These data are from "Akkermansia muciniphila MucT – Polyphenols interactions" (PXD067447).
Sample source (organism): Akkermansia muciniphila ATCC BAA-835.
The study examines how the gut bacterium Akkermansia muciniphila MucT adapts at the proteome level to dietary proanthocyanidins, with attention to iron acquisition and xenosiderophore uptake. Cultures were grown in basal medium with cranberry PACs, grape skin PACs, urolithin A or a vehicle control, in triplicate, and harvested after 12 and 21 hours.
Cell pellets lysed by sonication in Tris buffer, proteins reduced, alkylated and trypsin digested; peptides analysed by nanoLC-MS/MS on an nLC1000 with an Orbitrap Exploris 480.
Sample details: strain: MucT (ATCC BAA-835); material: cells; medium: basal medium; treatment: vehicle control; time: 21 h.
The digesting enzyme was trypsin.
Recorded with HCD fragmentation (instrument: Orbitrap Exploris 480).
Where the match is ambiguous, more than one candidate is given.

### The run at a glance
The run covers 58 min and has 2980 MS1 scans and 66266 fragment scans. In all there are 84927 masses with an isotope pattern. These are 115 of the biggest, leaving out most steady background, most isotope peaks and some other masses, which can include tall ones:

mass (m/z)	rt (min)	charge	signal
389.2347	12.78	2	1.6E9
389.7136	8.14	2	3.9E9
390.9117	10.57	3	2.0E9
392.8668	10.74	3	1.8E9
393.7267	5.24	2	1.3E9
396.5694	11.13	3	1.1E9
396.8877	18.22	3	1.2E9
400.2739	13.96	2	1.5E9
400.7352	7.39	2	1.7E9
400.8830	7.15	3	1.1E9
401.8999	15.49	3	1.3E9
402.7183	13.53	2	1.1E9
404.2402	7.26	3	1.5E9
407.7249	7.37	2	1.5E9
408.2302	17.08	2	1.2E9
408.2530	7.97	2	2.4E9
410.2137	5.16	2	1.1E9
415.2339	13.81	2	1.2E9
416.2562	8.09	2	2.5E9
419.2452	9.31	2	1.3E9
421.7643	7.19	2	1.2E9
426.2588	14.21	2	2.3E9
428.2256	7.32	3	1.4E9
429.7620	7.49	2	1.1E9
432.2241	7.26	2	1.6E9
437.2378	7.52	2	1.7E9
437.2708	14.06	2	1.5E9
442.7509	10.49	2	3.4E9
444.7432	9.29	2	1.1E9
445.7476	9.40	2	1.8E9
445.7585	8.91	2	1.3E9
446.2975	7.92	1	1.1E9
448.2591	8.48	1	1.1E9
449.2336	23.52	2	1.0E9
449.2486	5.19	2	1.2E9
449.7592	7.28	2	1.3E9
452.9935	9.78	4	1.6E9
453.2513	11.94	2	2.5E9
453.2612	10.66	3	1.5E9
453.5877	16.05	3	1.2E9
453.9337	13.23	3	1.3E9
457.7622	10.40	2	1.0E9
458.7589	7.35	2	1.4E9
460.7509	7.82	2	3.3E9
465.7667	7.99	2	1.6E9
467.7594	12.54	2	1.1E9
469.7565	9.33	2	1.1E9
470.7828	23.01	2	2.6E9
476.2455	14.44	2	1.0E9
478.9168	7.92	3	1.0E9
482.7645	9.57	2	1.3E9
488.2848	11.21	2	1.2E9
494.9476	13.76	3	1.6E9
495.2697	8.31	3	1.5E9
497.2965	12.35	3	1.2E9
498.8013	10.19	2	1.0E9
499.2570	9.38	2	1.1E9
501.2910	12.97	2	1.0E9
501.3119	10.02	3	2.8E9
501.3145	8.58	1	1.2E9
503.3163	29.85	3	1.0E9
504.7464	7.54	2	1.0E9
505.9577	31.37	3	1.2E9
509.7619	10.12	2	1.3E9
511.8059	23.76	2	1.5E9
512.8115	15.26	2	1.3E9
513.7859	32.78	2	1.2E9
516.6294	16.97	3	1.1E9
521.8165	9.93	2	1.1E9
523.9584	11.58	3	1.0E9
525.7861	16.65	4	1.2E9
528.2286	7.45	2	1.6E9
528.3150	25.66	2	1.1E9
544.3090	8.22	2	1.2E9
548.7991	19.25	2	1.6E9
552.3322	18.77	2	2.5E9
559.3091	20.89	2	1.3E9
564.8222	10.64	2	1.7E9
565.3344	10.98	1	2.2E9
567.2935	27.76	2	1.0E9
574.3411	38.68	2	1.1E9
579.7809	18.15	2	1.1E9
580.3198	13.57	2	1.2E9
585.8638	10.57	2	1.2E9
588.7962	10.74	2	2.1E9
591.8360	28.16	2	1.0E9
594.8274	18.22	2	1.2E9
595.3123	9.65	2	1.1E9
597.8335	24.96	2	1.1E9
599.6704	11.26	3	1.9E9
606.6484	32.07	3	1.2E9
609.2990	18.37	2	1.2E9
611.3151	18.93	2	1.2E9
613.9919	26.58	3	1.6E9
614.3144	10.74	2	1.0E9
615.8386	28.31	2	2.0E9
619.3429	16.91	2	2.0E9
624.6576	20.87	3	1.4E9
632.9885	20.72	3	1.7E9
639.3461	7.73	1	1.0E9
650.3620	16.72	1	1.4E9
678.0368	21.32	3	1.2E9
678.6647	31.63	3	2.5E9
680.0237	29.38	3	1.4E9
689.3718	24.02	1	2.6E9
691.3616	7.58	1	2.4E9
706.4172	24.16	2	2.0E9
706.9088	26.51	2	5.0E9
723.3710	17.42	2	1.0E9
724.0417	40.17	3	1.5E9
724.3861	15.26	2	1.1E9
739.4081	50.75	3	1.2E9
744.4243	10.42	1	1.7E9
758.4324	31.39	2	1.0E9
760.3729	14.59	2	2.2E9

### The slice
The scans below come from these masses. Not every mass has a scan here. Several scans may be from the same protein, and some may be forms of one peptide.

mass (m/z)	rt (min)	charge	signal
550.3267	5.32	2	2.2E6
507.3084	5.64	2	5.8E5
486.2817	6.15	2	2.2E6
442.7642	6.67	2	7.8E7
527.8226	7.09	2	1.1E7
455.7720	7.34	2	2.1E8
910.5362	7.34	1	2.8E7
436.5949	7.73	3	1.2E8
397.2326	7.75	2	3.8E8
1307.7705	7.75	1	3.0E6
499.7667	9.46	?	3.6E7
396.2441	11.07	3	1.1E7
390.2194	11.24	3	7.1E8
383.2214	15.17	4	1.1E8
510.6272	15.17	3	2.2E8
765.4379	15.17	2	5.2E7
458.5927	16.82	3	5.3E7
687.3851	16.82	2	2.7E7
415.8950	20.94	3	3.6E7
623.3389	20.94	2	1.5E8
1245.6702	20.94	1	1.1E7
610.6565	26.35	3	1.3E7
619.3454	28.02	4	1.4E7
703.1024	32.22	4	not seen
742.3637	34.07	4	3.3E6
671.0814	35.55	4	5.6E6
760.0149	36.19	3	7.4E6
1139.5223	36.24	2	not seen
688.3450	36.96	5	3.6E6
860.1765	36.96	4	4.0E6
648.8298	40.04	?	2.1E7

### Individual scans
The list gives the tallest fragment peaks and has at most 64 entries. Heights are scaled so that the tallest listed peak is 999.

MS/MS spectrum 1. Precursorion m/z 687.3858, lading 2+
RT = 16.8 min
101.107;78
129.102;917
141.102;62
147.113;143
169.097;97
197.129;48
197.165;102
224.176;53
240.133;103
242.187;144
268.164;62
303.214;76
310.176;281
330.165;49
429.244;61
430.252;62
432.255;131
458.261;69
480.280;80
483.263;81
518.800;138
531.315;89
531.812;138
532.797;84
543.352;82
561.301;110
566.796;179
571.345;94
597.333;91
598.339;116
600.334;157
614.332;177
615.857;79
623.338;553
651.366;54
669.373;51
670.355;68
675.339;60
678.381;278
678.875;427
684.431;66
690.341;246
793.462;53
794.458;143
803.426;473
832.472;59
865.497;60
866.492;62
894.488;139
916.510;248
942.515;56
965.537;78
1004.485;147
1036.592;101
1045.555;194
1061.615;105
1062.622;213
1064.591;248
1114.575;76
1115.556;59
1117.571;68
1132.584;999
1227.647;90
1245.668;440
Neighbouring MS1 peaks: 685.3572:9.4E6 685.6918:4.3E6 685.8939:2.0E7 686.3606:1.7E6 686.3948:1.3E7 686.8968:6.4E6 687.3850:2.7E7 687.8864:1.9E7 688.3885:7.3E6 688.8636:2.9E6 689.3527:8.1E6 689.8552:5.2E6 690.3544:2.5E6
Fragment matches: 101.107 -> a1 | 129.102 -> y1-H2O | 147.113 -> y1 | 224.176 -> b2-H2O | 242.187 -> b2 | 303.214 -> y2 | 330.165 -> LSE internal | 432.255 -> y3 | 458.261 -> b4 | 543.352 -> a5 | 561.301 -> y4 | 566.796 -> y9²⁺ | 571.345 -> b5 | 614.332 -> b10²⁺ | 623.338 -> y10²⁺ | 678.381 -> prec-H2O²⁺ | 678.875 -> prec-NH3²⁺ | 684.431 -> b6 | 690.341 -> y5 | 803.426 -> y6 | 916.510 -> y7 | 942.515 -> b8 | 1045.555 -> y8 | 1114.575 -> y9-H2O | 1115.556 -> y9-NH3 | 1132.584 -> y9 | 1227.647 -> b10 | 1245.668 -> y10
First choice: KLSEILEEERK, near certain
Source protein: RNA polymerase sigma factor SigA (sigA, B2UM02)

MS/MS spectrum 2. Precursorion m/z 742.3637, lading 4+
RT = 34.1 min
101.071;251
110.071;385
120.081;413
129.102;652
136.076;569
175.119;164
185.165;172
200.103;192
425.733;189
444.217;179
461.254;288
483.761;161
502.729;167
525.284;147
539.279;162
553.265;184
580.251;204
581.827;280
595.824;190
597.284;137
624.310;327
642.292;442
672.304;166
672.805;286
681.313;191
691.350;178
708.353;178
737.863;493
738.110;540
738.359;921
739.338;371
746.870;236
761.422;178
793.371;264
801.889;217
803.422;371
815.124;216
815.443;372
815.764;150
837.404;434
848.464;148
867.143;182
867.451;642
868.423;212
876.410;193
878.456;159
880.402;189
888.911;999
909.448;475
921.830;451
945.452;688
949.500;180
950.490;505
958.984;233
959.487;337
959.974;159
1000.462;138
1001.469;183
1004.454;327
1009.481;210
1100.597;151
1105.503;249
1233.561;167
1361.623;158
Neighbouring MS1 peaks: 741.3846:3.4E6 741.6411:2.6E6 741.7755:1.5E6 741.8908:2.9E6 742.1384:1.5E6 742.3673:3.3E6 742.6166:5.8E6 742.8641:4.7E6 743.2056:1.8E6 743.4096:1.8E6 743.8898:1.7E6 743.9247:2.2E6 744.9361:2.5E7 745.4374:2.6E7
Fragment matches: 101.071 -> imm. Q | 110.071 -> imm. H | 120.081 -> imm. F | 136.076 -> imm. Y | 175.119 -> y1 | 200.103 -> AQ internal | 502.729 -> y9²⁺ | 539.279 -> b9²⁺ | 580.251 -> b4 | 595.824 -> b10²⁺ | 624.310 -> y6 | 672.304 -> y12-H2O²⁺ | 672.805 -> y12-NH3²⁺ | 681.313 -> y12²⁺ | 708.353 -> b5 | 737.863 -> y13²⁺ | 738.110 -> prec-NH3⁴⁺ | 738.359 -> b13-NH3²⁺ | 739.338 -> y7 | 746.870 -> b13²⁺ | 793.371 -> y14-NH3²⁺ | 801.889 -> y14²⁺ | 803.422 -> b14²⁺ | 837.404 -> y15²⁺ | 867.451 -> b15²⁺ | 878.456 -> b7 | 880.402 -> y16-NH3²⁺ | 888.911 -> y16²⁺ | 945.452 -> y17²⁺ | 949.500 -> b8 | 1004.454 -> y9 | 1009.481 -> y18²⁺ | 1105.503 -> y10 | 1233.561 -> y11 | 1361.623 -> y12
First choice: ERYMKGLAQLCAQIQQTHQDASGSFR, near certain
Source protein: RNA polymerase sigma factor SigA (sigA, B2UM02)

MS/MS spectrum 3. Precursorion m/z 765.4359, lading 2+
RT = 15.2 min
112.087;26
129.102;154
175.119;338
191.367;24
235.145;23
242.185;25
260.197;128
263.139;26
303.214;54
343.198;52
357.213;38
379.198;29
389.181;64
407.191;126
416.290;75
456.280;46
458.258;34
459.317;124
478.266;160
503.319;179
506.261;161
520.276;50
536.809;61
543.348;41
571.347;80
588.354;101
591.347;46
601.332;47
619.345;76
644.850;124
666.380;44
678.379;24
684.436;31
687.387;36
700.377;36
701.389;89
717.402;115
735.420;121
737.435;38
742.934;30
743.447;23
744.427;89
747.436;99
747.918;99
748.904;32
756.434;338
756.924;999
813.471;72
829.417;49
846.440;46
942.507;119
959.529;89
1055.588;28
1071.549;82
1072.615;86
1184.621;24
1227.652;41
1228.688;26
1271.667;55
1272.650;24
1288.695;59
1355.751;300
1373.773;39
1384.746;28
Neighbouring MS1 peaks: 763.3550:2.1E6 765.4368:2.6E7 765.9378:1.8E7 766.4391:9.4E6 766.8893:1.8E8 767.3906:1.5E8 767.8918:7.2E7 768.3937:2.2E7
Compared with scan 1, the neutral mass is about 156.10 Da heavier. The peaks in common include scan 1's b2, b4, b5, b6, b8 and b10. Moved by the same mass: scan 1's y1 to 303.214 (y2 here), y2 to 459.317 (y3 here), y3 to 588.354 (y4 here), y4 to 717.402 (y5 here), y5 to 846.440 (y6 here).
Fragment matches: 112.087 -> imm. R-NH3 | 175.119 -> y1 | 242.185 -> b2 | 303.214 -> y2 | 458.258 -> b4 | 459.317 -> y3 | 536.809 -> y8²⁺ | 543.348 -> a5 | 571.347 -> b5 | 588.354 -> y4 | 601.332 -> y9²⁺ | 644.850 -> y10²⁺ | 678.379 -> b11²⁺ | 684.436 -> b6 | 700.377 -> y5-NH3 | 701.389 -> y11²⁺ | 717.402 -> y5 | 756.434 -> prec-H2O²⁺ | 756.924 -> prec-NH3²⁺ | 813.471 -> b7 | 829.417 -> y6-NH3 | 846.440 -> y6 | 942.507 -> b8 | 959.529 -> y7 | 1055.588 -> y8-NH3 | 1071.549 -> b9 | 1072.615 -> y8 | 1184.621 -> y9-NH3 | 1227.652 -> b10 | 1271.667 -> y10-NH3 | 1288.695 -> y10 | 1355.751 -> b11 | 1384.746 -> y11-NH3
First choice: KLSEILEEERKR, near certain
Source protein: RNA polymerase sigma factor SigA (sigA, B2UM02)

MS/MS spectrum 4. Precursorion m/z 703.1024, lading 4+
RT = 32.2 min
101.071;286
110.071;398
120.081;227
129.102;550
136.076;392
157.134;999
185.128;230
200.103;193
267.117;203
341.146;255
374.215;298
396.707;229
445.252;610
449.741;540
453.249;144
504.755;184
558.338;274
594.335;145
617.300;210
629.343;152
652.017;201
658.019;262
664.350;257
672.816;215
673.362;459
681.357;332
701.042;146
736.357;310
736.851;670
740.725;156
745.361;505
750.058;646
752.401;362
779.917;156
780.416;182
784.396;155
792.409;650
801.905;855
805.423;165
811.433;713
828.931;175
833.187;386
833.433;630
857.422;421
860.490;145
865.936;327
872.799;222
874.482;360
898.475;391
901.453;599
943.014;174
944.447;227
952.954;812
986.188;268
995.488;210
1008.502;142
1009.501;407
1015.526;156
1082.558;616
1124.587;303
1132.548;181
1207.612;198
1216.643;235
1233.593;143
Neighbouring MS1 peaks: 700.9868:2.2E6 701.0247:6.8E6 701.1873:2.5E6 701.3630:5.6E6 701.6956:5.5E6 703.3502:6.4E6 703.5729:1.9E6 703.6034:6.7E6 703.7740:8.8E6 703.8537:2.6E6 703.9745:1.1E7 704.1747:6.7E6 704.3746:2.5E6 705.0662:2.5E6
Fragment matches: 101.071 -> imm. Q | 110.071 -> imm. H | 120.081 -> imm. F | 129.102 -> y1-H2O | 136.076 -> imm. Y | 157.134 -> LA-CO internal | 185.128 -> LA internal | 200.103 -> AQ internal | 267.117 -> a2 | 396.707 -> b7²⁺ | 453.249 -> b8²⁺ | 504.755 -> b9²⁺ | 594.335 -> y5 | 617.300 -> y11²⁺ | 664.350 -> b6 | 672.816 -> y12-NH3²⁺ | 681.357 -> y6 | 736.357 -> y13-H2O²⁺ | 736.851 -> y13-NH3²⁺ | 745.361 -> y13²⁺ | 752.401 -> y7 | 792.409 -> b7 | 801.905 -> y14²⁺ | 857.422 -> y15-NH3²⁺ | 865.936 -> y15²⁺ | 901.453 -> y16²⁺ | 944.447 -> y17-NH3²⁺ | 952.954 -> y17²⁺ | 995.488 -> y9 | 1008.502 -> b9 | 1009.501 -> y18²⁺ | 1132.548 -> y10 | 1207.612 -> b11 | 1233.593 -> y11
First choice: YMKGLAQLCAQIQQTHQDASGSFRK, near certain
Source protein: RNA polymerase sigma factor SigA (sigA, B2UM02)

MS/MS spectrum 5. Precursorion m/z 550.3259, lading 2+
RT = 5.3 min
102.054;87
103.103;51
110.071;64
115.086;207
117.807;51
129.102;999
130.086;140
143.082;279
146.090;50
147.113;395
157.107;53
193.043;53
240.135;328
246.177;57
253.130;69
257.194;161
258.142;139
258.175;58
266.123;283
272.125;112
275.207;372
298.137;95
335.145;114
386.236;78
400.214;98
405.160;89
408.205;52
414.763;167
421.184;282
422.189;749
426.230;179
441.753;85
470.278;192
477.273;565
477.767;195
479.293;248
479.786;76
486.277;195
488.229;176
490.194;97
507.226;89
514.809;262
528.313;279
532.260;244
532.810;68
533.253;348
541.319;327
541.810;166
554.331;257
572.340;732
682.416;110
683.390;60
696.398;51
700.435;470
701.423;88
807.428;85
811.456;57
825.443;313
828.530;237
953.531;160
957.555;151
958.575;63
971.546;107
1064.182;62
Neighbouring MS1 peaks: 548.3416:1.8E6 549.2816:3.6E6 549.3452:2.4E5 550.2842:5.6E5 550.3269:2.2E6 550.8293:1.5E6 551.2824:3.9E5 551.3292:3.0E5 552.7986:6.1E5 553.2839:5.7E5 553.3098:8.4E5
Fragment matches: 102.054 -> imm. E | 115.086 -> a2 | 129.102 -> y1-H2O | 130.086 -> y1-NH3 | 143.082 -> b2 | 147.113 -> y1 | 240.135 -> EK-H2O internal | 257.194 -> y2-H2O | 258.142 -> EK internal | 272.125 -> b3 | 275.207 -> y2 | 298.137 -> PAE internal | 386.236 -> y3-H2O | 400.214 -> b4 | 414.763 -> y7²⁺ | 470.278 -> y8-H2O²⁺ | 477.273 -> b9²⁺ | 479.293 -> y8²⁺ | 514.809 -> y9²⁺ | 528.313 -> b5 | 541.319 -> prec-H2O²⁺ | 541.810 -> prec-NH3²⁺ | 554.331 -> y5-H2O | 572.340 -> y5 | 682.416 -> y6-H2O | 696.398 -> b7 | 700.435 -> y6 | 807.428 -> b8-H2O | 825.443 -> b8 | 828.530 -> y7 | 953.531 -> b9 | 957.555 -> y8
First choice: AAEKKPAEKK, near certain
Source protein: RNA polymerase sigma factor SigA (sigA, B2UM02)

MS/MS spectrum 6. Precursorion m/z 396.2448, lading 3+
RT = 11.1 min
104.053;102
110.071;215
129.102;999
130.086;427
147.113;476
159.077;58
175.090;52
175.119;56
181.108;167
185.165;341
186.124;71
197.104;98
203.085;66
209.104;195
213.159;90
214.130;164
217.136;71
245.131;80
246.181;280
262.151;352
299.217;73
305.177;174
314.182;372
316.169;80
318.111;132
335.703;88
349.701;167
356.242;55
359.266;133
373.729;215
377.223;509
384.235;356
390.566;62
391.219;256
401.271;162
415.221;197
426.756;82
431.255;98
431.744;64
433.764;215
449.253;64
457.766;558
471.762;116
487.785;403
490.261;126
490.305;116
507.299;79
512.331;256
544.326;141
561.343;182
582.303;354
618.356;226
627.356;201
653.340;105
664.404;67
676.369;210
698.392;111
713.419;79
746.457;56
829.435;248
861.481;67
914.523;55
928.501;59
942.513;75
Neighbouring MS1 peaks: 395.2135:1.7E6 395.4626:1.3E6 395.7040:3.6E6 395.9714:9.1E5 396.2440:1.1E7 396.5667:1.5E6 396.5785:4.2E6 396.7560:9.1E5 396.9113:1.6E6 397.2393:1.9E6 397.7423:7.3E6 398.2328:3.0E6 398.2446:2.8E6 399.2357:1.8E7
Fragment matches: 175.119 -> y1 | 185.165 -> a2 | 213.159 -> b2 | 262.151 -> y2 | 373.729 -> y6²⁺ | 390.566 -> prec-NH3³⁺ | 487.785 -> y8²⁺ | 490.261 -> y4 | 544.326 -> y9²⁺ | 618.356 -> y5 | 746.457 -> y6 | 861.481 -> y7
First choice: VILDKKIDSR, near certain
Source protein: RNA polymerase sigma factor SigA (sigA, B2UM02)
Probable second peptide in the scan: GRIGKDAMIVK, 3+, precursor 396.57. Ions: 147.113 -> y1 | 214.130 -> b2 | 246.181 -> y2 | 359.266 -> y3 | 384.235 -> b4 | 490.305 -> y4 | 512.331 -> b5 | 561.343 -> y5 | 627.356 -> b6 | 676.369 -> y6 | 698.392 -> b7 | 829.435 -> b8 | 942.513 -> b9

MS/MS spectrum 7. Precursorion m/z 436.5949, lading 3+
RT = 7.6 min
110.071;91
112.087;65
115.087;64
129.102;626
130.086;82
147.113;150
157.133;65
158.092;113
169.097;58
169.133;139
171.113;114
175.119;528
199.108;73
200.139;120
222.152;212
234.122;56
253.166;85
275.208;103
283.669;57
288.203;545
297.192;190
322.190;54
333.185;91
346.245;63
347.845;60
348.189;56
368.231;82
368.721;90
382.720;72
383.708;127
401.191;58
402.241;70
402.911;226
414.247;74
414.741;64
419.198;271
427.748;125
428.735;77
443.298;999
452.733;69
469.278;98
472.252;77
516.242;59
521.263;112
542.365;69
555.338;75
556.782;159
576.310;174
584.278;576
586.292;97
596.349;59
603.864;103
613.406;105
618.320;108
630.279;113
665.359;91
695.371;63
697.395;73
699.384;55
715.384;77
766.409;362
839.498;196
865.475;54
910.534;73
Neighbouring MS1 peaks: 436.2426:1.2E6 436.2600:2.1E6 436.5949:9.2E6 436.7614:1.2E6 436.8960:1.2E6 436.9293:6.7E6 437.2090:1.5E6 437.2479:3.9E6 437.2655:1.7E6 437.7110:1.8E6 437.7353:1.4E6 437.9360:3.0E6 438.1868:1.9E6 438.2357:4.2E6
Fragment matches: 129.102 -> y1-H2O | 130.086 -> y1-NH3 | 147.113 -> y1 | 171.113 -> a2 | 199.108 -> b2 | 222.152 -> y4²⁺ | 275.208 -> y2 | 283.669 -> b6²⁺ | 297.192 -> PAK internal | 346.245 -> y3 | 348.189 -> b7²⁺ | 368.231 -> PAKA internal | 383.708 -> b8²⁺ | 402.911 -> y12³⁺ | 443.298 -> y4 | 469.278 -> b5 | 542.365 -> y5 | 555.338 -> y11²⁺ | 603.864 -> y12²⁺ | 613.406 -> y6 | 695.371 -> b7 | 766.409 -> b8 | 839.498 -> y8 | 865.475 -> b9 | 910.534 -> y9
First choice: TPAKAPEAVPAKK, near certain
Source protein: RNA polymerase sigma factor SigA (sigA, B2UM02)

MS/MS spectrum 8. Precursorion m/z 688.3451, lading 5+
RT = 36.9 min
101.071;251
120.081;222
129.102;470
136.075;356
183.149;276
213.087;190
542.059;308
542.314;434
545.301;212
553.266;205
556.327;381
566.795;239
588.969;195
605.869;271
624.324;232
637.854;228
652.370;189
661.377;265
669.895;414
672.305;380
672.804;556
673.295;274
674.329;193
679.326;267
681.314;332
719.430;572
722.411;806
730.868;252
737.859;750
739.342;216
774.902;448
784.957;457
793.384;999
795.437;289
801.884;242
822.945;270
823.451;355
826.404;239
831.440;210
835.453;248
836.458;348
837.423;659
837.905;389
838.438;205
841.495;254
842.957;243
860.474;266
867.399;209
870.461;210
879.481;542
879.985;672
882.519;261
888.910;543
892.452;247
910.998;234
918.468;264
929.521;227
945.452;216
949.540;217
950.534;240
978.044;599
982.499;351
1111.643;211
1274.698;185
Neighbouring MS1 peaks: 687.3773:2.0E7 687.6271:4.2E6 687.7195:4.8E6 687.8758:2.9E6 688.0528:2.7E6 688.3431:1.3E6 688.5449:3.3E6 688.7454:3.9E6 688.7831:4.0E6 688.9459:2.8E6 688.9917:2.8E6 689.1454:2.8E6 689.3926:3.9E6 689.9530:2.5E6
Against scan 2, the neutral mass is about 471.26 Da heavier. The peaks in common include scan 2's y7, y12²⁺, y13²⁺, y14²⁺, y16²⁺ and y17²⁺. Shifted by that mass, divided by the ion's charge: that scan's b9²⁺ to 774.902 (b13²⁺ here), b10²⁺ to 831.440 (b14²⁺ here), b13²⁺ to 982.499 (b17²⁺ here).
Fragment matches: 101.071 -> imm. Q | 120.081 -> imm. F | 136.075 -> imm. Y | 588.969 -> b15³⁺ | 672.305 -> y12-H2O²⁺ | 672.804 -> y12-NH3²⁺ | 681.314 -> y12²⁺ | 737.859 -> y13²⁺ | 739.342 -> y7 | 774.902 -> b13²⁺ | 801.884 -> y14²⁺ | 831.440 -> b14²⁺ | 867.399 -> y8 | 888.910 -> y16²⁺ | 918.468 -> b16²⁺ | 945.452 -> y17²⁺ | 982.499 -> b17²⁺
First choice: IDSRERYMKGLAQLCAQIQQTHQDASGSFR, very likely
Source protein: RNA polymerase sigma factor SigA (sigA, B2UM02)

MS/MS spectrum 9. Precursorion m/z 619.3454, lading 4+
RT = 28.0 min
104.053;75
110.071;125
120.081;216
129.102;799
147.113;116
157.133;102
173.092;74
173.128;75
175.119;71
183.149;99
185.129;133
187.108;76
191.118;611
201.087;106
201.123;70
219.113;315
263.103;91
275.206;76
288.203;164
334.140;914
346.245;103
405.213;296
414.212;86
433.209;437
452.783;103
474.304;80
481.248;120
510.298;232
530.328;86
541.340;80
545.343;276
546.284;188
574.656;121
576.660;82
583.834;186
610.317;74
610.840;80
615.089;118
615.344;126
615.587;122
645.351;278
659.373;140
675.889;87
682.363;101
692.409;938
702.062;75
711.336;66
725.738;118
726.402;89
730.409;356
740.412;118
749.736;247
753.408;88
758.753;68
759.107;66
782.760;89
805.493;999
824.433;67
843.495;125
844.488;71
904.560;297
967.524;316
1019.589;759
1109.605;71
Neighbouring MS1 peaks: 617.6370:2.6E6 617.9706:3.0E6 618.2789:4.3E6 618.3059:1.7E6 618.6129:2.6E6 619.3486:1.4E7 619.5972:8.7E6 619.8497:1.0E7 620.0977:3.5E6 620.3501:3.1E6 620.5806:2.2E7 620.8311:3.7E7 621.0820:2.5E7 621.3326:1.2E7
Fragment matches: 110.071 -> imm. H | 175.119 -> y1 | 288.203 -> y2 | 530.328 -> y4 | 541.340 -> b5 | 574.656 -> y14³⁺ | 615.089 -> prec-NH3⁴⁺ | 615.344 -> prec-NH3⁴⁺+i | 645.351 -> y16³⁺ | 659.373 -> y5 | 675.889 -> y11²⁺ | 730.409 -> y6 | 740.412 -> y12²⁺ | 749.736 -> y19³⁺ | 753.408 -> b7 | 782.760 -> y20³⁺ | 843.495 -> y7 | 967.524 -> y16²⁺ | 1109.605 -> y9
First choice: KVALEPDNKELKEHLAELELR, near certain
Source protein: RNA polymerase sigma factor SigA (sigA, B2UM02)

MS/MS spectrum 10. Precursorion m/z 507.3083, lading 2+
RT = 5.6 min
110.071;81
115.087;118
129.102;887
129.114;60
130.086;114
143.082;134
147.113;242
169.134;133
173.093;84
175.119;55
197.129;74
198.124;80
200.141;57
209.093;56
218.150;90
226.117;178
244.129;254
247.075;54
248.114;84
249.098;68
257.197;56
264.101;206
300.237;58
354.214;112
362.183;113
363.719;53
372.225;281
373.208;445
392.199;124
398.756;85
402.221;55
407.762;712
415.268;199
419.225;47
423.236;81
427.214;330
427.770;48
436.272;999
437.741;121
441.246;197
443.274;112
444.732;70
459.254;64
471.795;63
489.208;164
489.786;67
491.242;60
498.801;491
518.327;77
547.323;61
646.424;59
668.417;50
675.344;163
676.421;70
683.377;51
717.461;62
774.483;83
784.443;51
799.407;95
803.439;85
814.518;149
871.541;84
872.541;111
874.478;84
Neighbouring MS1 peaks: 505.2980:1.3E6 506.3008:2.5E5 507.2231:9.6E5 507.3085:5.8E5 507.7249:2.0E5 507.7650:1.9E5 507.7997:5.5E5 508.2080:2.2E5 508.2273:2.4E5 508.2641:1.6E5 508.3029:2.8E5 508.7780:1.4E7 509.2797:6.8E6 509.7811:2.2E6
Fragment matches: 115.087 -> a2 | 129.102 -> y1-H2O | 130.086 -> y1-NH3 | 143.082 -> b2 | 147.113 -> y1 | 200.141 -> y2-H2O | 218.150 -> y2 | 419.225 -> y4 | 436.272 -> y8²⁺ | 471.795 -> y9²⁺ | 498.801 -> prec-NH3²⁺ | 547.323 -> y5 | 774.483 -> y7 | 871.541 -> y8
First choice: AAPVKKNSAK, near certain
Source protein: RNA polymerase sigma factor SigA (sigA, B2UM02)

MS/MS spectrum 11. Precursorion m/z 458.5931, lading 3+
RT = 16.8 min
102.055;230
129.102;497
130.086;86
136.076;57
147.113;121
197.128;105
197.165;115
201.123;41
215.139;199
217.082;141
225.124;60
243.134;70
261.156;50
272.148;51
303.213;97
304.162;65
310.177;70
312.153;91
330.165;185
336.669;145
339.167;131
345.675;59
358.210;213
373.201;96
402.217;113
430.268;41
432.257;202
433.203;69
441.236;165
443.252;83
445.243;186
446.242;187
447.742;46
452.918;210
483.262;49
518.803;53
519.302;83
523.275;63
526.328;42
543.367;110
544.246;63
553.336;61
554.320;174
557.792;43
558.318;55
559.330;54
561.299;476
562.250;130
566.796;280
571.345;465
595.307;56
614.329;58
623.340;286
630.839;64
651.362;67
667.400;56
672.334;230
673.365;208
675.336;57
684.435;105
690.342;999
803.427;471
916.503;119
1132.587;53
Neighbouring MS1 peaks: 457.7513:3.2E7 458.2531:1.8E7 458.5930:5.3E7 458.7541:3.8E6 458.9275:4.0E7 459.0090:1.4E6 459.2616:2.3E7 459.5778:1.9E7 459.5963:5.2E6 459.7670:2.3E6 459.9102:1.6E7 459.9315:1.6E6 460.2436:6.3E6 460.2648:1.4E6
Same neutral mass as scan 1, in a different charge state and at about the same time. The peaks in common include scan 1's y3, y4, y5, y6, y7, y9, y9²⁺ and y10²⁺.
Fragment matches: 102.055 -> imm. E | 129.102 -> y1-H2O | 130.086 -> y1-NH3 | 147.113 -> y1 | 201.123 -> LS internal | 215.139 -> EI-CO internal | 217.082 -> SE internal | 225.124 -> EI-H2O internal | 243.134 -> EI internal | 272.148 -> y4-H2O²⁺ | 303.213 -> y2 | 312.153 -> LSE-H2O internal | 330.165 -> LSE internal | 336.669 -> y5-H2O²⁺ | 345.675 -> y5²⁺ | 402.217 -> y6²⁺ | 432.257 -> y3 | 441.236 -> b4-NH3 | 443.252 -> LSEI internal | 452.918 -> prec-NH3³⁺ | 523.275 -> y8²⁺ | 553.336 -> b5-H2O | 554.320 -> b5-NH3 | 557.792 -> y9-H2O²⁺ | 561.299 -> y4 | 566.796 -> y9²⁺ | 571.345 -> b5 | 614.329 -> b10²⁺ | 623.340 -> y10²⁺ | 667.400 -> b6-NH3 | 672.334 -> y5-H2O | 684.435 -> b6 | 690.342 -> y5 | 803.427 -> y6 | 916.503 -> y7 | 1132.587 -> y9
First choice: KLSEILEEERK, near certain
Source protein: RNA polymerase sigma factor SigA (sigA, B2UM02)

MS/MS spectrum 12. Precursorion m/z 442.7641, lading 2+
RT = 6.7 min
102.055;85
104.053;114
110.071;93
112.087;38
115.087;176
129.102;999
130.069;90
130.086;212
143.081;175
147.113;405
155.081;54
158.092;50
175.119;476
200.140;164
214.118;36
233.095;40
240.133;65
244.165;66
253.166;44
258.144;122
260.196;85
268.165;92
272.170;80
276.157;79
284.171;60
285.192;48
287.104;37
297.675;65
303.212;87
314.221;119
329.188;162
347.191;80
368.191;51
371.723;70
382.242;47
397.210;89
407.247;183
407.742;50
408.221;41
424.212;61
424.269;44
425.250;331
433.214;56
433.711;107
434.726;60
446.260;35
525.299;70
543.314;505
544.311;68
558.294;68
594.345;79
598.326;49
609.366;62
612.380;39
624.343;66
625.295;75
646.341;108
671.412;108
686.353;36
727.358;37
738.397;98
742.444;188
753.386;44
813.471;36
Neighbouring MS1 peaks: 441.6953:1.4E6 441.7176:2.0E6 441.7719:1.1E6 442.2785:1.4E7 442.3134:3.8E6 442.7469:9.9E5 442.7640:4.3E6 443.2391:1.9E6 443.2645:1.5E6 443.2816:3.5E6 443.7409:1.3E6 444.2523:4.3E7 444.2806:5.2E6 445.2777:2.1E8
Fragment matches: 102.055 -> imm. E | 115.087 -> a2 | 129.102 -> y1-H2O | 130.086 -> y1-NH3 | 143.081 -> b2 | 147.113 -> y1 | 214.118 -> b3 | 258.144 -> y2-H2O | 268.165 -> PVA internal | 276.157 -> y2 | 329.188 -> y3-H2O | 347.191 -> y3 | 371.723 -> y7²⁺ | 397.210 -> PVAE internal | 407.247 -> y8²⁺ | 446.260 -> y4 | 525.299 -> y5-H2O | 543.314 -> y5 | 609.366 -> b7 | 671.412 -> y6 | 742.444 -> y7 | 813.471 -> y8
First choice: AAAKPVAEK, near certain
Source protein: RNA polymerase sigma factor SigA (sigA, B2UM02)

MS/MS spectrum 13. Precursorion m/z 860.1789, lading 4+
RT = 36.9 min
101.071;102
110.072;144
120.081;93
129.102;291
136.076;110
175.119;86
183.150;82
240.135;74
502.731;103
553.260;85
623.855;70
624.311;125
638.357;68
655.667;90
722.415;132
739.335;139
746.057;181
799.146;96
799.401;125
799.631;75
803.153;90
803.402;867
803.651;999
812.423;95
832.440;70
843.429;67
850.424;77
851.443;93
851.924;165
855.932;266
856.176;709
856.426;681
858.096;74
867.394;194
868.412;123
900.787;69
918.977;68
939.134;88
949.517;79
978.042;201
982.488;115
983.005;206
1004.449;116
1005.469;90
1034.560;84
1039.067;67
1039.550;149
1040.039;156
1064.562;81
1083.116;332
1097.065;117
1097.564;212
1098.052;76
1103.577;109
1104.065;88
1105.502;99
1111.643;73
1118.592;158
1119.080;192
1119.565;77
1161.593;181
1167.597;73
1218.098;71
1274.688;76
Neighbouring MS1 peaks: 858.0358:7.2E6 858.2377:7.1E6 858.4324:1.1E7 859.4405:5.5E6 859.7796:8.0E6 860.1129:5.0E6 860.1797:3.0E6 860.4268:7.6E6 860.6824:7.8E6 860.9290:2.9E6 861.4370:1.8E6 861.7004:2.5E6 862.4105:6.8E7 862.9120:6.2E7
Same neutral mass as scan 8, at another charge and at about the same time. Shared peaks include that scan's b17²⁺, y7 and y8.
Fragment matches: 101.071 -> imm. Q | 110.072 -> imm. H | 120.081 -> imm. F | 136.076 -> imm. Y | 175.119 -> y1 | 502.731 -> y9²⁺ | 624.311 -> y6 | 739.335 -> y7 | 803.153 -> y28⁴⁺ | 867.394 -> y8 | 982.488 -> b17²⁺ | 1004.449 -> y9 | 1105.502 -> y10 | 1161.593 -> b9-H2O
First choice: IDSRERYMKGLAQLCAQIQQTHQDASGSFR, toss-up
Source protein: RNA polymerase sigma factor SigA (sigA, B2UM02), if the peptide is right

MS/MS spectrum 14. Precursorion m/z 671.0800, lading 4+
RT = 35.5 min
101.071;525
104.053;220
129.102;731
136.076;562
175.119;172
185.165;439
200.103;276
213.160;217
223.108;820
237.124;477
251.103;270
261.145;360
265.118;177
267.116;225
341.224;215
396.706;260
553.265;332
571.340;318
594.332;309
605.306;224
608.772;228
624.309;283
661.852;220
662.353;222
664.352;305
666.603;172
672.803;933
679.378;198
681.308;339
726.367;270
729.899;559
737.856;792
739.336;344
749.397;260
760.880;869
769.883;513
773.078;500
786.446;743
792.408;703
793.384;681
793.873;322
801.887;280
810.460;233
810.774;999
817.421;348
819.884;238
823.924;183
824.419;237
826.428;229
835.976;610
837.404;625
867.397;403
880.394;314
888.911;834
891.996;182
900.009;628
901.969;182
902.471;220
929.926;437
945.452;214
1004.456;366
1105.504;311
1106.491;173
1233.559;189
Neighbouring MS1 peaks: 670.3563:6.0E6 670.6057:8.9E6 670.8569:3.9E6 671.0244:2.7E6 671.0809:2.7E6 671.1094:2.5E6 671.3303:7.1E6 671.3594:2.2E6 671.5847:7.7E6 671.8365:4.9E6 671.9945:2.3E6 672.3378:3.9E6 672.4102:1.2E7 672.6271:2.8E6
Compared with scan 4, this peptide measures about 128.09 Da lighter. Shared peaks include scan 4's b6, b7 and b7²⁺. Shifted by that mass, divided by the ion's charge: that scan's y7 to 624.309 (y6 here), y9 to 867.397 (y8 here), y10 to 1004.456 (y9 here), y11 to 1105.504 (y10 here), y13²⁺ to 681.308 (y12²⁺ here).
Fragment matches: 101.071 -> imm. Q | 104.053 -> imm. M | 136.076 -> imm. Y | 175.119 -> y1 | 267.116 -> a2 | 396.706 -> b7²⁺ | 608.772 -> y11-NH3²⁺ | 624.309 -> y6 | 664.352 -> b6 | 672.803 -> y12-NH3²⁺ | 681.308 -> y12²⁺ | 737.856 -> y13²⁺ | 739.336 -> y7 | 792.408 -> b7 | 801.887 -> y14²⁺ | 837.404 -> y15²⁺ | 867.397 -> y8 | 880.394 -> y16-NH3²⁺ | 888.911 -> y16²⁺ | 945.452 -> y17²⁺ | 1004.456 -> y9 | 1105.504 -> y10 | 1233.559 -> y11
First choice: YMKGLAQLCAQIQQTHQDASGSFR, near certain
Source protein: RNA polymerase sigma factor SigA (sigA, B2UM02)

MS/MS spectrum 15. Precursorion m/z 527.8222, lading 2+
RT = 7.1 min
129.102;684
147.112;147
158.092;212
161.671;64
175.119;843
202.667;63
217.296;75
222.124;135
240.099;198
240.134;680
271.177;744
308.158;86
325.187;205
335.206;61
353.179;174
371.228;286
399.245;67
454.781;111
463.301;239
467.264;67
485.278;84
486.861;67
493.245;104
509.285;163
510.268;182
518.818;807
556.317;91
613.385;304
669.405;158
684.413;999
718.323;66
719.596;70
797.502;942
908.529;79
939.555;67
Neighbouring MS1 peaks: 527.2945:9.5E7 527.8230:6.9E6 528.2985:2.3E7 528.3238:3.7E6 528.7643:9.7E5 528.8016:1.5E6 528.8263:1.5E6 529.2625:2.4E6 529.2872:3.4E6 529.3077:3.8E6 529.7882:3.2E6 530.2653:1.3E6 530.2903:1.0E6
Fragment matches: 129.102 -> y1-H2O | 147.112 -> y1 | 240.134 -> b2-H2O | 271.177 -> y3-H2O | 335.206 -> b6²⁺ | 371.228 -> b3 | 454.781 -> y9-NH3²⁺ | 463.301 -> y9²⁺ | 518.818 -> prec-H2O²⁺ | 613.385 -> y6 | 669.405 -> b6 | 684.413 -> y7 | 797.502 -> y8 | 908.529 -> b9
First choice: EKIAARPAAK, near certain
Source protein: RNA polymerase sigma factor SigA (sigA, B2UM02)

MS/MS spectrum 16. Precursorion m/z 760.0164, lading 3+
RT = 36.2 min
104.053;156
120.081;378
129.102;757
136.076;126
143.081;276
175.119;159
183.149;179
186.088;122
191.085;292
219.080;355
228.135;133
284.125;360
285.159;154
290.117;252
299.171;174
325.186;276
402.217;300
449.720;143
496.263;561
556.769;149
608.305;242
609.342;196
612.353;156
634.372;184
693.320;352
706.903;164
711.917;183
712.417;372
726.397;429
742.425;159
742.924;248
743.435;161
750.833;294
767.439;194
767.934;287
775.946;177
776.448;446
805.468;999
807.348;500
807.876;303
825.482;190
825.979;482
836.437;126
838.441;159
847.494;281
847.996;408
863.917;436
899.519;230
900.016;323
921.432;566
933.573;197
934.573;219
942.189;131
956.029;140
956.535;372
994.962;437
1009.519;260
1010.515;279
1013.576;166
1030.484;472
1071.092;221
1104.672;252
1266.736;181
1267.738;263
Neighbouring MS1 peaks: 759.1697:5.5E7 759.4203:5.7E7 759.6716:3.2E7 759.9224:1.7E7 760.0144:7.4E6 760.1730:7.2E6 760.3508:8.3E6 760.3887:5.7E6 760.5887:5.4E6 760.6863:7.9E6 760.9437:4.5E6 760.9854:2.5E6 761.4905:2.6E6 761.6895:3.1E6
Fragment matches: 104.053 -> imm. M | 120.081 -> imm. F | 136.076 -> imm. Y | 175.119 -> y1 | 191.085 -> a2 | 219.080 -> b2 | 290.117 -> b3 | 449.720 -> y7²⁺ | 556.769 -> y9²⁺ | 693.320 -> y12²⁺ | 750.833 -> y13²⁺ | 863.917 -> y15²⁺ | 921.432 -> y16²⁺ | 994.962 -> y17²⁺ | 1030.484 -> y18²⁺
First choice: SMAFDIIDASDVDSYTDRTR, very likely
Source protein: RNA polymerase sigma factor SigA (sigA, B2UM02)

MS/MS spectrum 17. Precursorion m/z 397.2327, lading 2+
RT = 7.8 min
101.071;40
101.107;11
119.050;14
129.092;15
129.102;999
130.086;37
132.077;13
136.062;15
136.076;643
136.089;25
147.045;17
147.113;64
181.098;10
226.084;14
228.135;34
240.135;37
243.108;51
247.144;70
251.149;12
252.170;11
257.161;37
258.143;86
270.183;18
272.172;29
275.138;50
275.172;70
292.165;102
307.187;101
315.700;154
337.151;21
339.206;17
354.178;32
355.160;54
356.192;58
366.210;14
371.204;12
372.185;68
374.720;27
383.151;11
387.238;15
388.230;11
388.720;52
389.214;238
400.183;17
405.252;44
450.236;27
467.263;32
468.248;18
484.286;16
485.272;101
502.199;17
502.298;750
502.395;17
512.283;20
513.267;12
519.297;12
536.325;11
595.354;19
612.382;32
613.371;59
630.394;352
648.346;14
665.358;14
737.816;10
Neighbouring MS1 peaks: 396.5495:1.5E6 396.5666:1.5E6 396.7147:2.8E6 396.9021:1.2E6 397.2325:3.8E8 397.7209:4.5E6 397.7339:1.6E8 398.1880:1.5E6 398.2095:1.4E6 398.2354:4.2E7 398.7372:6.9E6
Fragment matches: 101.107 -> a1 | 129.102 -> y1-H2O | 130.086 -> y1-NH3 | 136.076 -> imm. Y | 147.113 -> y1 | 275.138 -> b2-NH3 | 292.165 -> b2 | 356.192 -> ANLG internal | 388.230 -> prec-H2O²⁺ | 388.720 -> prec-NH3²⁺ | 485.272 -> y5-NH3 | 502.298 -> y5 | 648.346 -> y6-NH3 | 665.358 -> y6
First choice: KYANLGK, likely
Source protein: DUF3450 domain-containing protein (AMLFYP55_02432, A0A6N2T404), if the peptide is right

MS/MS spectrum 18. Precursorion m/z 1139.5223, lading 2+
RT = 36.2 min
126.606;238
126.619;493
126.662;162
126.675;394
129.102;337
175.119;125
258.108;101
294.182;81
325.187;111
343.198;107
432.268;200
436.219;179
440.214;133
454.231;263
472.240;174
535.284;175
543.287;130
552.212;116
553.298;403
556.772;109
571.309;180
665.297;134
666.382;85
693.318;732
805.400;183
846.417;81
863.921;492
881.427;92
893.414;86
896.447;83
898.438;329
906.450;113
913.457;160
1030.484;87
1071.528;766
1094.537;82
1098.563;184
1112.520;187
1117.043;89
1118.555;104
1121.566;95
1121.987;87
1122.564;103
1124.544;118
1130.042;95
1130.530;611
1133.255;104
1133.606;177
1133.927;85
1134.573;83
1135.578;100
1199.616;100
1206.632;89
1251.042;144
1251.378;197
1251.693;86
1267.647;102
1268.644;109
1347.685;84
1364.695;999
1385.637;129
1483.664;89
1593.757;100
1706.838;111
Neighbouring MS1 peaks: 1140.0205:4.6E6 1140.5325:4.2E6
Same neutral mass as scan 16, in a different charge state and at about the same time. Shared peaks include scan 16's y1, y12²⁺, y15²⁺ and y18²⁺.
Fragment matches: 175.119 -> y1 | 432.268 -> y3 | 552.212 -> b5 | 665.297 -> b6 | 693.318 -> y12²⁺ | 863.921 -> y15²⁺ | 893.414 -> b8 | 898.438 -> y7 | 1030.484 -> y18²⁺ | 1385.637 -> y12
First choice: SMAFDIIDASDVDSYTDRTR, very likely
Source protein: RNA polymerase sigma factor SigA (sigA, B2UM02)

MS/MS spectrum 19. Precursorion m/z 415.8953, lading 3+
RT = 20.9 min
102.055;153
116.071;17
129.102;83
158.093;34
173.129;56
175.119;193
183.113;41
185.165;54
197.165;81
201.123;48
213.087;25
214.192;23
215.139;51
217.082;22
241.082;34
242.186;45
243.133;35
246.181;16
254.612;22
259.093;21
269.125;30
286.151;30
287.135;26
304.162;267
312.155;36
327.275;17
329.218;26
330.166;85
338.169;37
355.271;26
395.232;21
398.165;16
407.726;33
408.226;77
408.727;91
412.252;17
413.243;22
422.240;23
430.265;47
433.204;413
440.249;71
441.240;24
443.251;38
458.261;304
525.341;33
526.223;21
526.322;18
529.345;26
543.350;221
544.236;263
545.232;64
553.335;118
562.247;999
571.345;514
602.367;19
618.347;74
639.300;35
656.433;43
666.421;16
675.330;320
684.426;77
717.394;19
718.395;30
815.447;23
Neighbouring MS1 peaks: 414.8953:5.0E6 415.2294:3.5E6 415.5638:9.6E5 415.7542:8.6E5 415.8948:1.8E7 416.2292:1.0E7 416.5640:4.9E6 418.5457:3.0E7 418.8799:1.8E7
Against scan 1, this peptide measures about 128.09 Da lighter. Shared peaks include scan 1's b2, b4, b5 and b6. Moved by the same mass: that scan's y2 to 175.119 (y1 here), y3 to 304.162 (y2 here), y4 to 433.204 (y3 here), y5 to 562.247 (y4 here), y6 to 675.330 (y5 here).
Fragment matches: 102.055 -> imm. E | 158.093 -> y1-NH3 | 173.129 -> LS-CO internal | 175.119 -> y1 | 183.113 -> LS-H2O internal | 201.123 -> LS internal | 214.192 -> a2 | 215.139 -> EI-CO internal | 217.082 -> SE internal | 241.082 -> EE-H2O internal | 242.186 -> b2 | 243.133 -> EI internal | 259.093 -> EE internal | 286.151 -> y2-H2O | 287.135 -> y2-NH3 | 304.162 -> y2 | 312.155 -> LSE-H2O internal | 329.218 -> b3 | 330.166 -> LSE internal | 338.169 -> y5²⁺ | 430.265 -> a4 | 433.204 -> y3 | 440.249 -> b4-H2O | 443.251 -> LSEI internal | 458.261 -> b4 | 543.350 -> a5 | 544.236 -> y4-H2O | 553.335 -> b5-H2O | 562.247 -> y4 | 571.345 -> b5 | 656.433 -> a6 | 666.421 -> b6-H2O | 675.330 -> y5 | 684.426 -> b6
First choice: KLSEILEEER, near certain
Source protein: RNA polymerase sigma factor SigA (sigA, B2UM02)

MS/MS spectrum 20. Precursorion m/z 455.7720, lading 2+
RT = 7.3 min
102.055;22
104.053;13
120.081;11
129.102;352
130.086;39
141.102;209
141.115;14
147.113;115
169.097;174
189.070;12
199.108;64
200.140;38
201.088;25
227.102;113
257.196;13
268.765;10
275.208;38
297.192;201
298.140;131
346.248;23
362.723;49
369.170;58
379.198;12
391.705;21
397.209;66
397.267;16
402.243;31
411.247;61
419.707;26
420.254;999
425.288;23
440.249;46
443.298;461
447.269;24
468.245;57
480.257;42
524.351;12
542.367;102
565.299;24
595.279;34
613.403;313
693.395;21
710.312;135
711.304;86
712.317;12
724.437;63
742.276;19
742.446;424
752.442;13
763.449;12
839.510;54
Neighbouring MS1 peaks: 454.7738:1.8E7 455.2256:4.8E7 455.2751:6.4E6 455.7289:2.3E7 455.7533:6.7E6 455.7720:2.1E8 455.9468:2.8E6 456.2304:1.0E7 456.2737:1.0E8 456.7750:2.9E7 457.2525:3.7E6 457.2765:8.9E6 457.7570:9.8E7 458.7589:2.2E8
Compared with scan 7, this peptide measures about 397.23 Da lighter. The peaks in common include that scan's y1, y2, y3, y4, y5 and y6. Shifted by that mass: scan 7's b7 to 298.140 (b3 here), b9 to 468.245 (b5 here).
Fragment matches: 102.055 -> imm. E | 129.102 -> y1-H2O | 130.086 -> y1-NH3 | 141.102 -> a2 | 147.113 -> y1 | 169.097 -> b2 | 199.108 -> PE-CO internal | 200.140 -> AK internal | 201.088 -> EA internal | 227.102 -> PE internal | 257.196 -> y2-H2O | 275.208 -> y2 | 297.192 -> PAK internal | 298.140 -> b3 | 346.248 -> y3 | 362.723 -> y7-H2O²⁺ | 397.209 -> PEAV internal | 411.247 -> y8-H2O²⁺ | 420.254 -> y8²⁺ | 425.288 -> y4-H2O | 440.249 -> a5 | 443.298 -> y4 | 468.245 -> b5 | 542.367 -> y5 | 565.299 -> b6 | 613.403 -> y6 | 724.437 -> y7-H2O | 742.446 -> y7
First choice: APEAVPAKK, near certain
Source protein: RNA polymerase sigma factor SigA (sigA, B2UM02)

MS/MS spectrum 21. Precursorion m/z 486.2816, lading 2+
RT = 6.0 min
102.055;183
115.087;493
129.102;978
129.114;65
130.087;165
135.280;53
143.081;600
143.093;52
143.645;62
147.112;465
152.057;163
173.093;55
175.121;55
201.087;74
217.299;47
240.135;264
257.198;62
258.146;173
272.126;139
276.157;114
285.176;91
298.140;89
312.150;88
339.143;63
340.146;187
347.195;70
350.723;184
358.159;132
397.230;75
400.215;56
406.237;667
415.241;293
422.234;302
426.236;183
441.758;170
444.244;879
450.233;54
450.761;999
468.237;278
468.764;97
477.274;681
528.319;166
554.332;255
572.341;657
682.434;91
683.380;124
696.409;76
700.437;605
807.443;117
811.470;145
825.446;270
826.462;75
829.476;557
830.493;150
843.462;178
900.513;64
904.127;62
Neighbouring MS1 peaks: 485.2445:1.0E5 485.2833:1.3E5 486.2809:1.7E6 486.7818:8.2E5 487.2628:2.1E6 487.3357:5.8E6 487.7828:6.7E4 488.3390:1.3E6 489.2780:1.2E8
Against scan 5, the neutral mass is about 128.09 Da lighter. The peaks in common include scan 5's b2, b3, b4, b5, b7, b8 and y1. Shifted by that mass, divided by the ion's charge: scan 5's y5 to 444.244 (y4 here), y6 to 572.341 (y5 here), y7 to 700.437 (y6 here), y7²⁺ to 350.723 (y6²⁺ here), y8 to 829.476 (y7 here).
Fragment matches: 102.055 -> imm. E | 115.087 -> a2 | 129.102 -> y1-H2O | 130.087 -> y1-NH3 | 143.081 -> b2 | 147.112 -> y1 | 173.093 -> AE-CO internal | 201.087 -> AE internal | 257.198 -> KK internal | 258.146 -> y2-H2O | 272.126 -> b3 | 276.157 -> y2 | 298.140 -> PAE internal | 347.195 -> y3 | 350.723 -> y6²⁺ | 400.215 -> b4 | 406.237 -> y7-H2O²⁺ | 415.241 -> y7²⁺ | 426.236 -> y4-H2O | 441.758 -> y8-H2O²⁺ | 444.244 -> y4 | 450.761 -> y8²⁺ | 477.274 -> prec-H2O²⁺ | 528.319 -> b5 | 554.332 -> y5-H2O | 572.341 -> y5 | 682.434 -> y6-H2O | 696.409 -> b7 | 700.437 -> y6 | 807.443 -> b8-H2O | 811.470 -> y7-H2O | 825.446 -> b8 | 829.476 -> y7 | 900.513 -> y8
First choice: AAEKKPAEK, near certain
Source protein: RNA polymerase sigma factor SigA (sigA, B2UM02)

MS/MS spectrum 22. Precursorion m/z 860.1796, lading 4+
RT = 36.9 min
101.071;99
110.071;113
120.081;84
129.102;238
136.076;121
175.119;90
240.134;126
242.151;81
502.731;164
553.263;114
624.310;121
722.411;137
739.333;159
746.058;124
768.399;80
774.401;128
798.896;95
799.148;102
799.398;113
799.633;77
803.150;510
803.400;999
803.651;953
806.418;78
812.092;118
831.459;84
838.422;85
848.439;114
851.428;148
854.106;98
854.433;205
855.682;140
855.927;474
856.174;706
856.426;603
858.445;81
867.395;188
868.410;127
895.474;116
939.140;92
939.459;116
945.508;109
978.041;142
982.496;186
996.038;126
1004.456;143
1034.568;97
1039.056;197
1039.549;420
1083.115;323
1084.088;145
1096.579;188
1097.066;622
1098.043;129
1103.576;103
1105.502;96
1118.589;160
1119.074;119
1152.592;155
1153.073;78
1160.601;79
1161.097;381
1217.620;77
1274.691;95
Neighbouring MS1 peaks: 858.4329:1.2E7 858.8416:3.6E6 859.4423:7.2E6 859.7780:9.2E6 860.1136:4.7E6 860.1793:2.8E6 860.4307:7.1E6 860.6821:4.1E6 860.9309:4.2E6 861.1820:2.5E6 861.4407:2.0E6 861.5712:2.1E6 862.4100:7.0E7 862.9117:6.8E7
Same neutral mass as scan 8, in a different charge state and at about the same time. Recurring here: that scan's b17²⁺, y7 and y8.
Fragment matches: 101.071 -> imm. Q | 110.071 -> imm. H | 120.081 -> imm. F | 136.076 -> imm. Y | 175.119 -> y1 | 242.151 -> GLA internal | 502.731 -> y9²⁺ | 624.310 -> y6 | 739.333 -> y7 | 803.150 -> y28⁴⁺ | 803.400 -> y28⁴⁺+i | 803.651 -> y28⁴⁺+2i | 855.927 -> prec-NH3⁴⁺ | 856.174 -> prec-NH3⁴⁺+i | 856.426 -> prec-NH3⁴⁺+2i | 867.395 -> y8 | 982.496 -> b17²⁺ | 1004.456 -> y9 | 1105.502 -> y10 | 1217.620 -> b21²⁺
First choice: IDSRERYMKGLAQLCAQIQQTHQDASGSFR, very likely
Source protein: RNA polymerase sigma factor SigA (sigA, B2UM02)

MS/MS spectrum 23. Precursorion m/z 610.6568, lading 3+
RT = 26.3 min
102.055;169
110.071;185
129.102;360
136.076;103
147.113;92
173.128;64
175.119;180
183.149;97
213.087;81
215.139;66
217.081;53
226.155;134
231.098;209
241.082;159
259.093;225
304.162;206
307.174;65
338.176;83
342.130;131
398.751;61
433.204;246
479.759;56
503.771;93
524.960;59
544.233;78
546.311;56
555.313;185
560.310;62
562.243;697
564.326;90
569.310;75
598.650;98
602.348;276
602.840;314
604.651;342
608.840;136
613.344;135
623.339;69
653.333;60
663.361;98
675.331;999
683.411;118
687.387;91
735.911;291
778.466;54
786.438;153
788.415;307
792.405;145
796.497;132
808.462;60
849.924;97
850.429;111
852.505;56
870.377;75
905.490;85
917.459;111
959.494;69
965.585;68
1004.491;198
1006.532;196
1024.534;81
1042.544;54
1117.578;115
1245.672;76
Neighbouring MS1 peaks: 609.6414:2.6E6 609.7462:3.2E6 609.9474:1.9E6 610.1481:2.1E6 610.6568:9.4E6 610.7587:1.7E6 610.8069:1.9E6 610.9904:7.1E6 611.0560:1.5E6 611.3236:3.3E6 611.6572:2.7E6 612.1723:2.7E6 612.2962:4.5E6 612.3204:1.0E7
Against scan 19, this peptide measures about 584.28 Da heavier. Recurring here: that scan's y1, y2, y3, y4 and y5. Moved by the same mass: that scan's b4 to 1042.544 (b9 here).
Fragment matches: 102.055 -> a1 | 175.119 -> y1 | 217.081 -> SE internal | 226.155 -> PK internal | 231.098 -> a2 | 241.082 -> b2-H2O | 259.093 -> b2 | 304.162 -> y2 | 342.130 -> b3-H2O | 433.204 -> y3 | 544.233 -> y4-H2O | 562.243 -> y4 | 569.310 -> b10-H2O²⁺ | 604.651 -> prec-H2O³⁺ | 623.339 -> y10²⁺ | 675.331 -> y5 | 683.411 -> PKKLSE internal | 687.387 -> y11²⁺ | 735.911 -> y12²⁺ | 786.438 -> y13²⁺ | 788.415 -> y6 | 808.462 -> b7-H2O | 917.459 -> y7 | 1004.491 -> y8 | 1024.534 -> b9-H2O | 1042.544 -> b9 | 1117.578 -> y9 | 1245.672 -> y10
First choice: EETPKKLSEILEEER, near certain
Source protein: RNA polymerase sigma factor SigA (sigA, B2UM02)

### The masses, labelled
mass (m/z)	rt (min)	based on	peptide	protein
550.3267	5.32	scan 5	AAEKKPAEKK	sigA
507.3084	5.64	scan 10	AAPVKKNSAK	sigA
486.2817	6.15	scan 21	AAEKKPAEK	sigA
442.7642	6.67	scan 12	AAAKPVAEK	sigA
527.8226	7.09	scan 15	EKIAARPAAK	sigA
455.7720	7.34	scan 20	APEAVPAKK	sigA
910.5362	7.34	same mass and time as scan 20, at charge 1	APEAVPAKK	sigA
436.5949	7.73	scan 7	TPAKAPEAVPAKK	sigA
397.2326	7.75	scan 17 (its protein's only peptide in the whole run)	KYANLGK (uncertain)	DUF3450 domain-containing protein (A0A6N2T404), if the peptide is right (rests on one peptide)
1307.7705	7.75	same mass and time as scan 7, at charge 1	TPAKAPEAVPAKK	sigA
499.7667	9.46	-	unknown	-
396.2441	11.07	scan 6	VILDKKIDSR	sigA
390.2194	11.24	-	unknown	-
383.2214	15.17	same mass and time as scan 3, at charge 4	KLSEILEEERKR	sigA
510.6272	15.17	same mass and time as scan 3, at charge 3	KLSEILEEERKR	sigA
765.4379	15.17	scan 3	KLSEILEEERKR	sigA
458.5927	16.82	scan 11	KLSEILEEERK	sigA
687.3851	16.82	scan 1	KLSEILEEERK	sigA
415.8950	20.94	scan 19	KLSEILEEER	sigA
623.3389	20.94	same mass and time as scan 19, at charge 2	KLSEILEEER	sigA
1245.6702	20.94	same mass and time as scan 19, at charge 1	KLSEILEEER	sigA
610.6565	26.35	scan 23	EETPKKLSEILEEER	sigA
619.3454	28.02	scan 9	KVALEPDNKELKEHLAELELR	sigA
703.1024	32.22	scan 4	YMKGLAQLCAQIQQTHQDASGSFRK	sigA
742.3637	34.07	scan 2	ERYMKGLAQLCAQIQQTHQDASGSFR	sigA
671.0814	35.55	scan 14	YMKGLAQLCAQIQQTHQDASGSFR	sigA
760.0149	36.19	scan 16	SMAFDIIDASDVDSYTDRTR	sigA
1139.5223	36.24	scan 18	SMAFDIIDASDVDSYTDRTR	sigA
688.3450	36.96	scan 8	IDSRERYMKGLAQLCAQIQQTHQDASGSFR	sigA
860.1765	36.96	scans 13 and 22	IDSRERYMKGLAQLCAQIQQTHQDASGSFR	sigA
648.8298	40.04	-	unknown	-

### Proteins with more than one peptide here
- Scans 1, 2, 3, 4, 5, 6, 7, 8, 9, 10, 11, 12, 14, 15, 16, 18, 19, 20, 21, 22 and 23: 18 peptides of RNA polymerase sigma factor SigA (sigA, B2UM02). These scans cover residues 26-35, 43-52, 61-69, 92-104, 109-118, 126-142, 202-221, 307-343 and 402-422 of its 688 residues. Scan 13 may belong here too.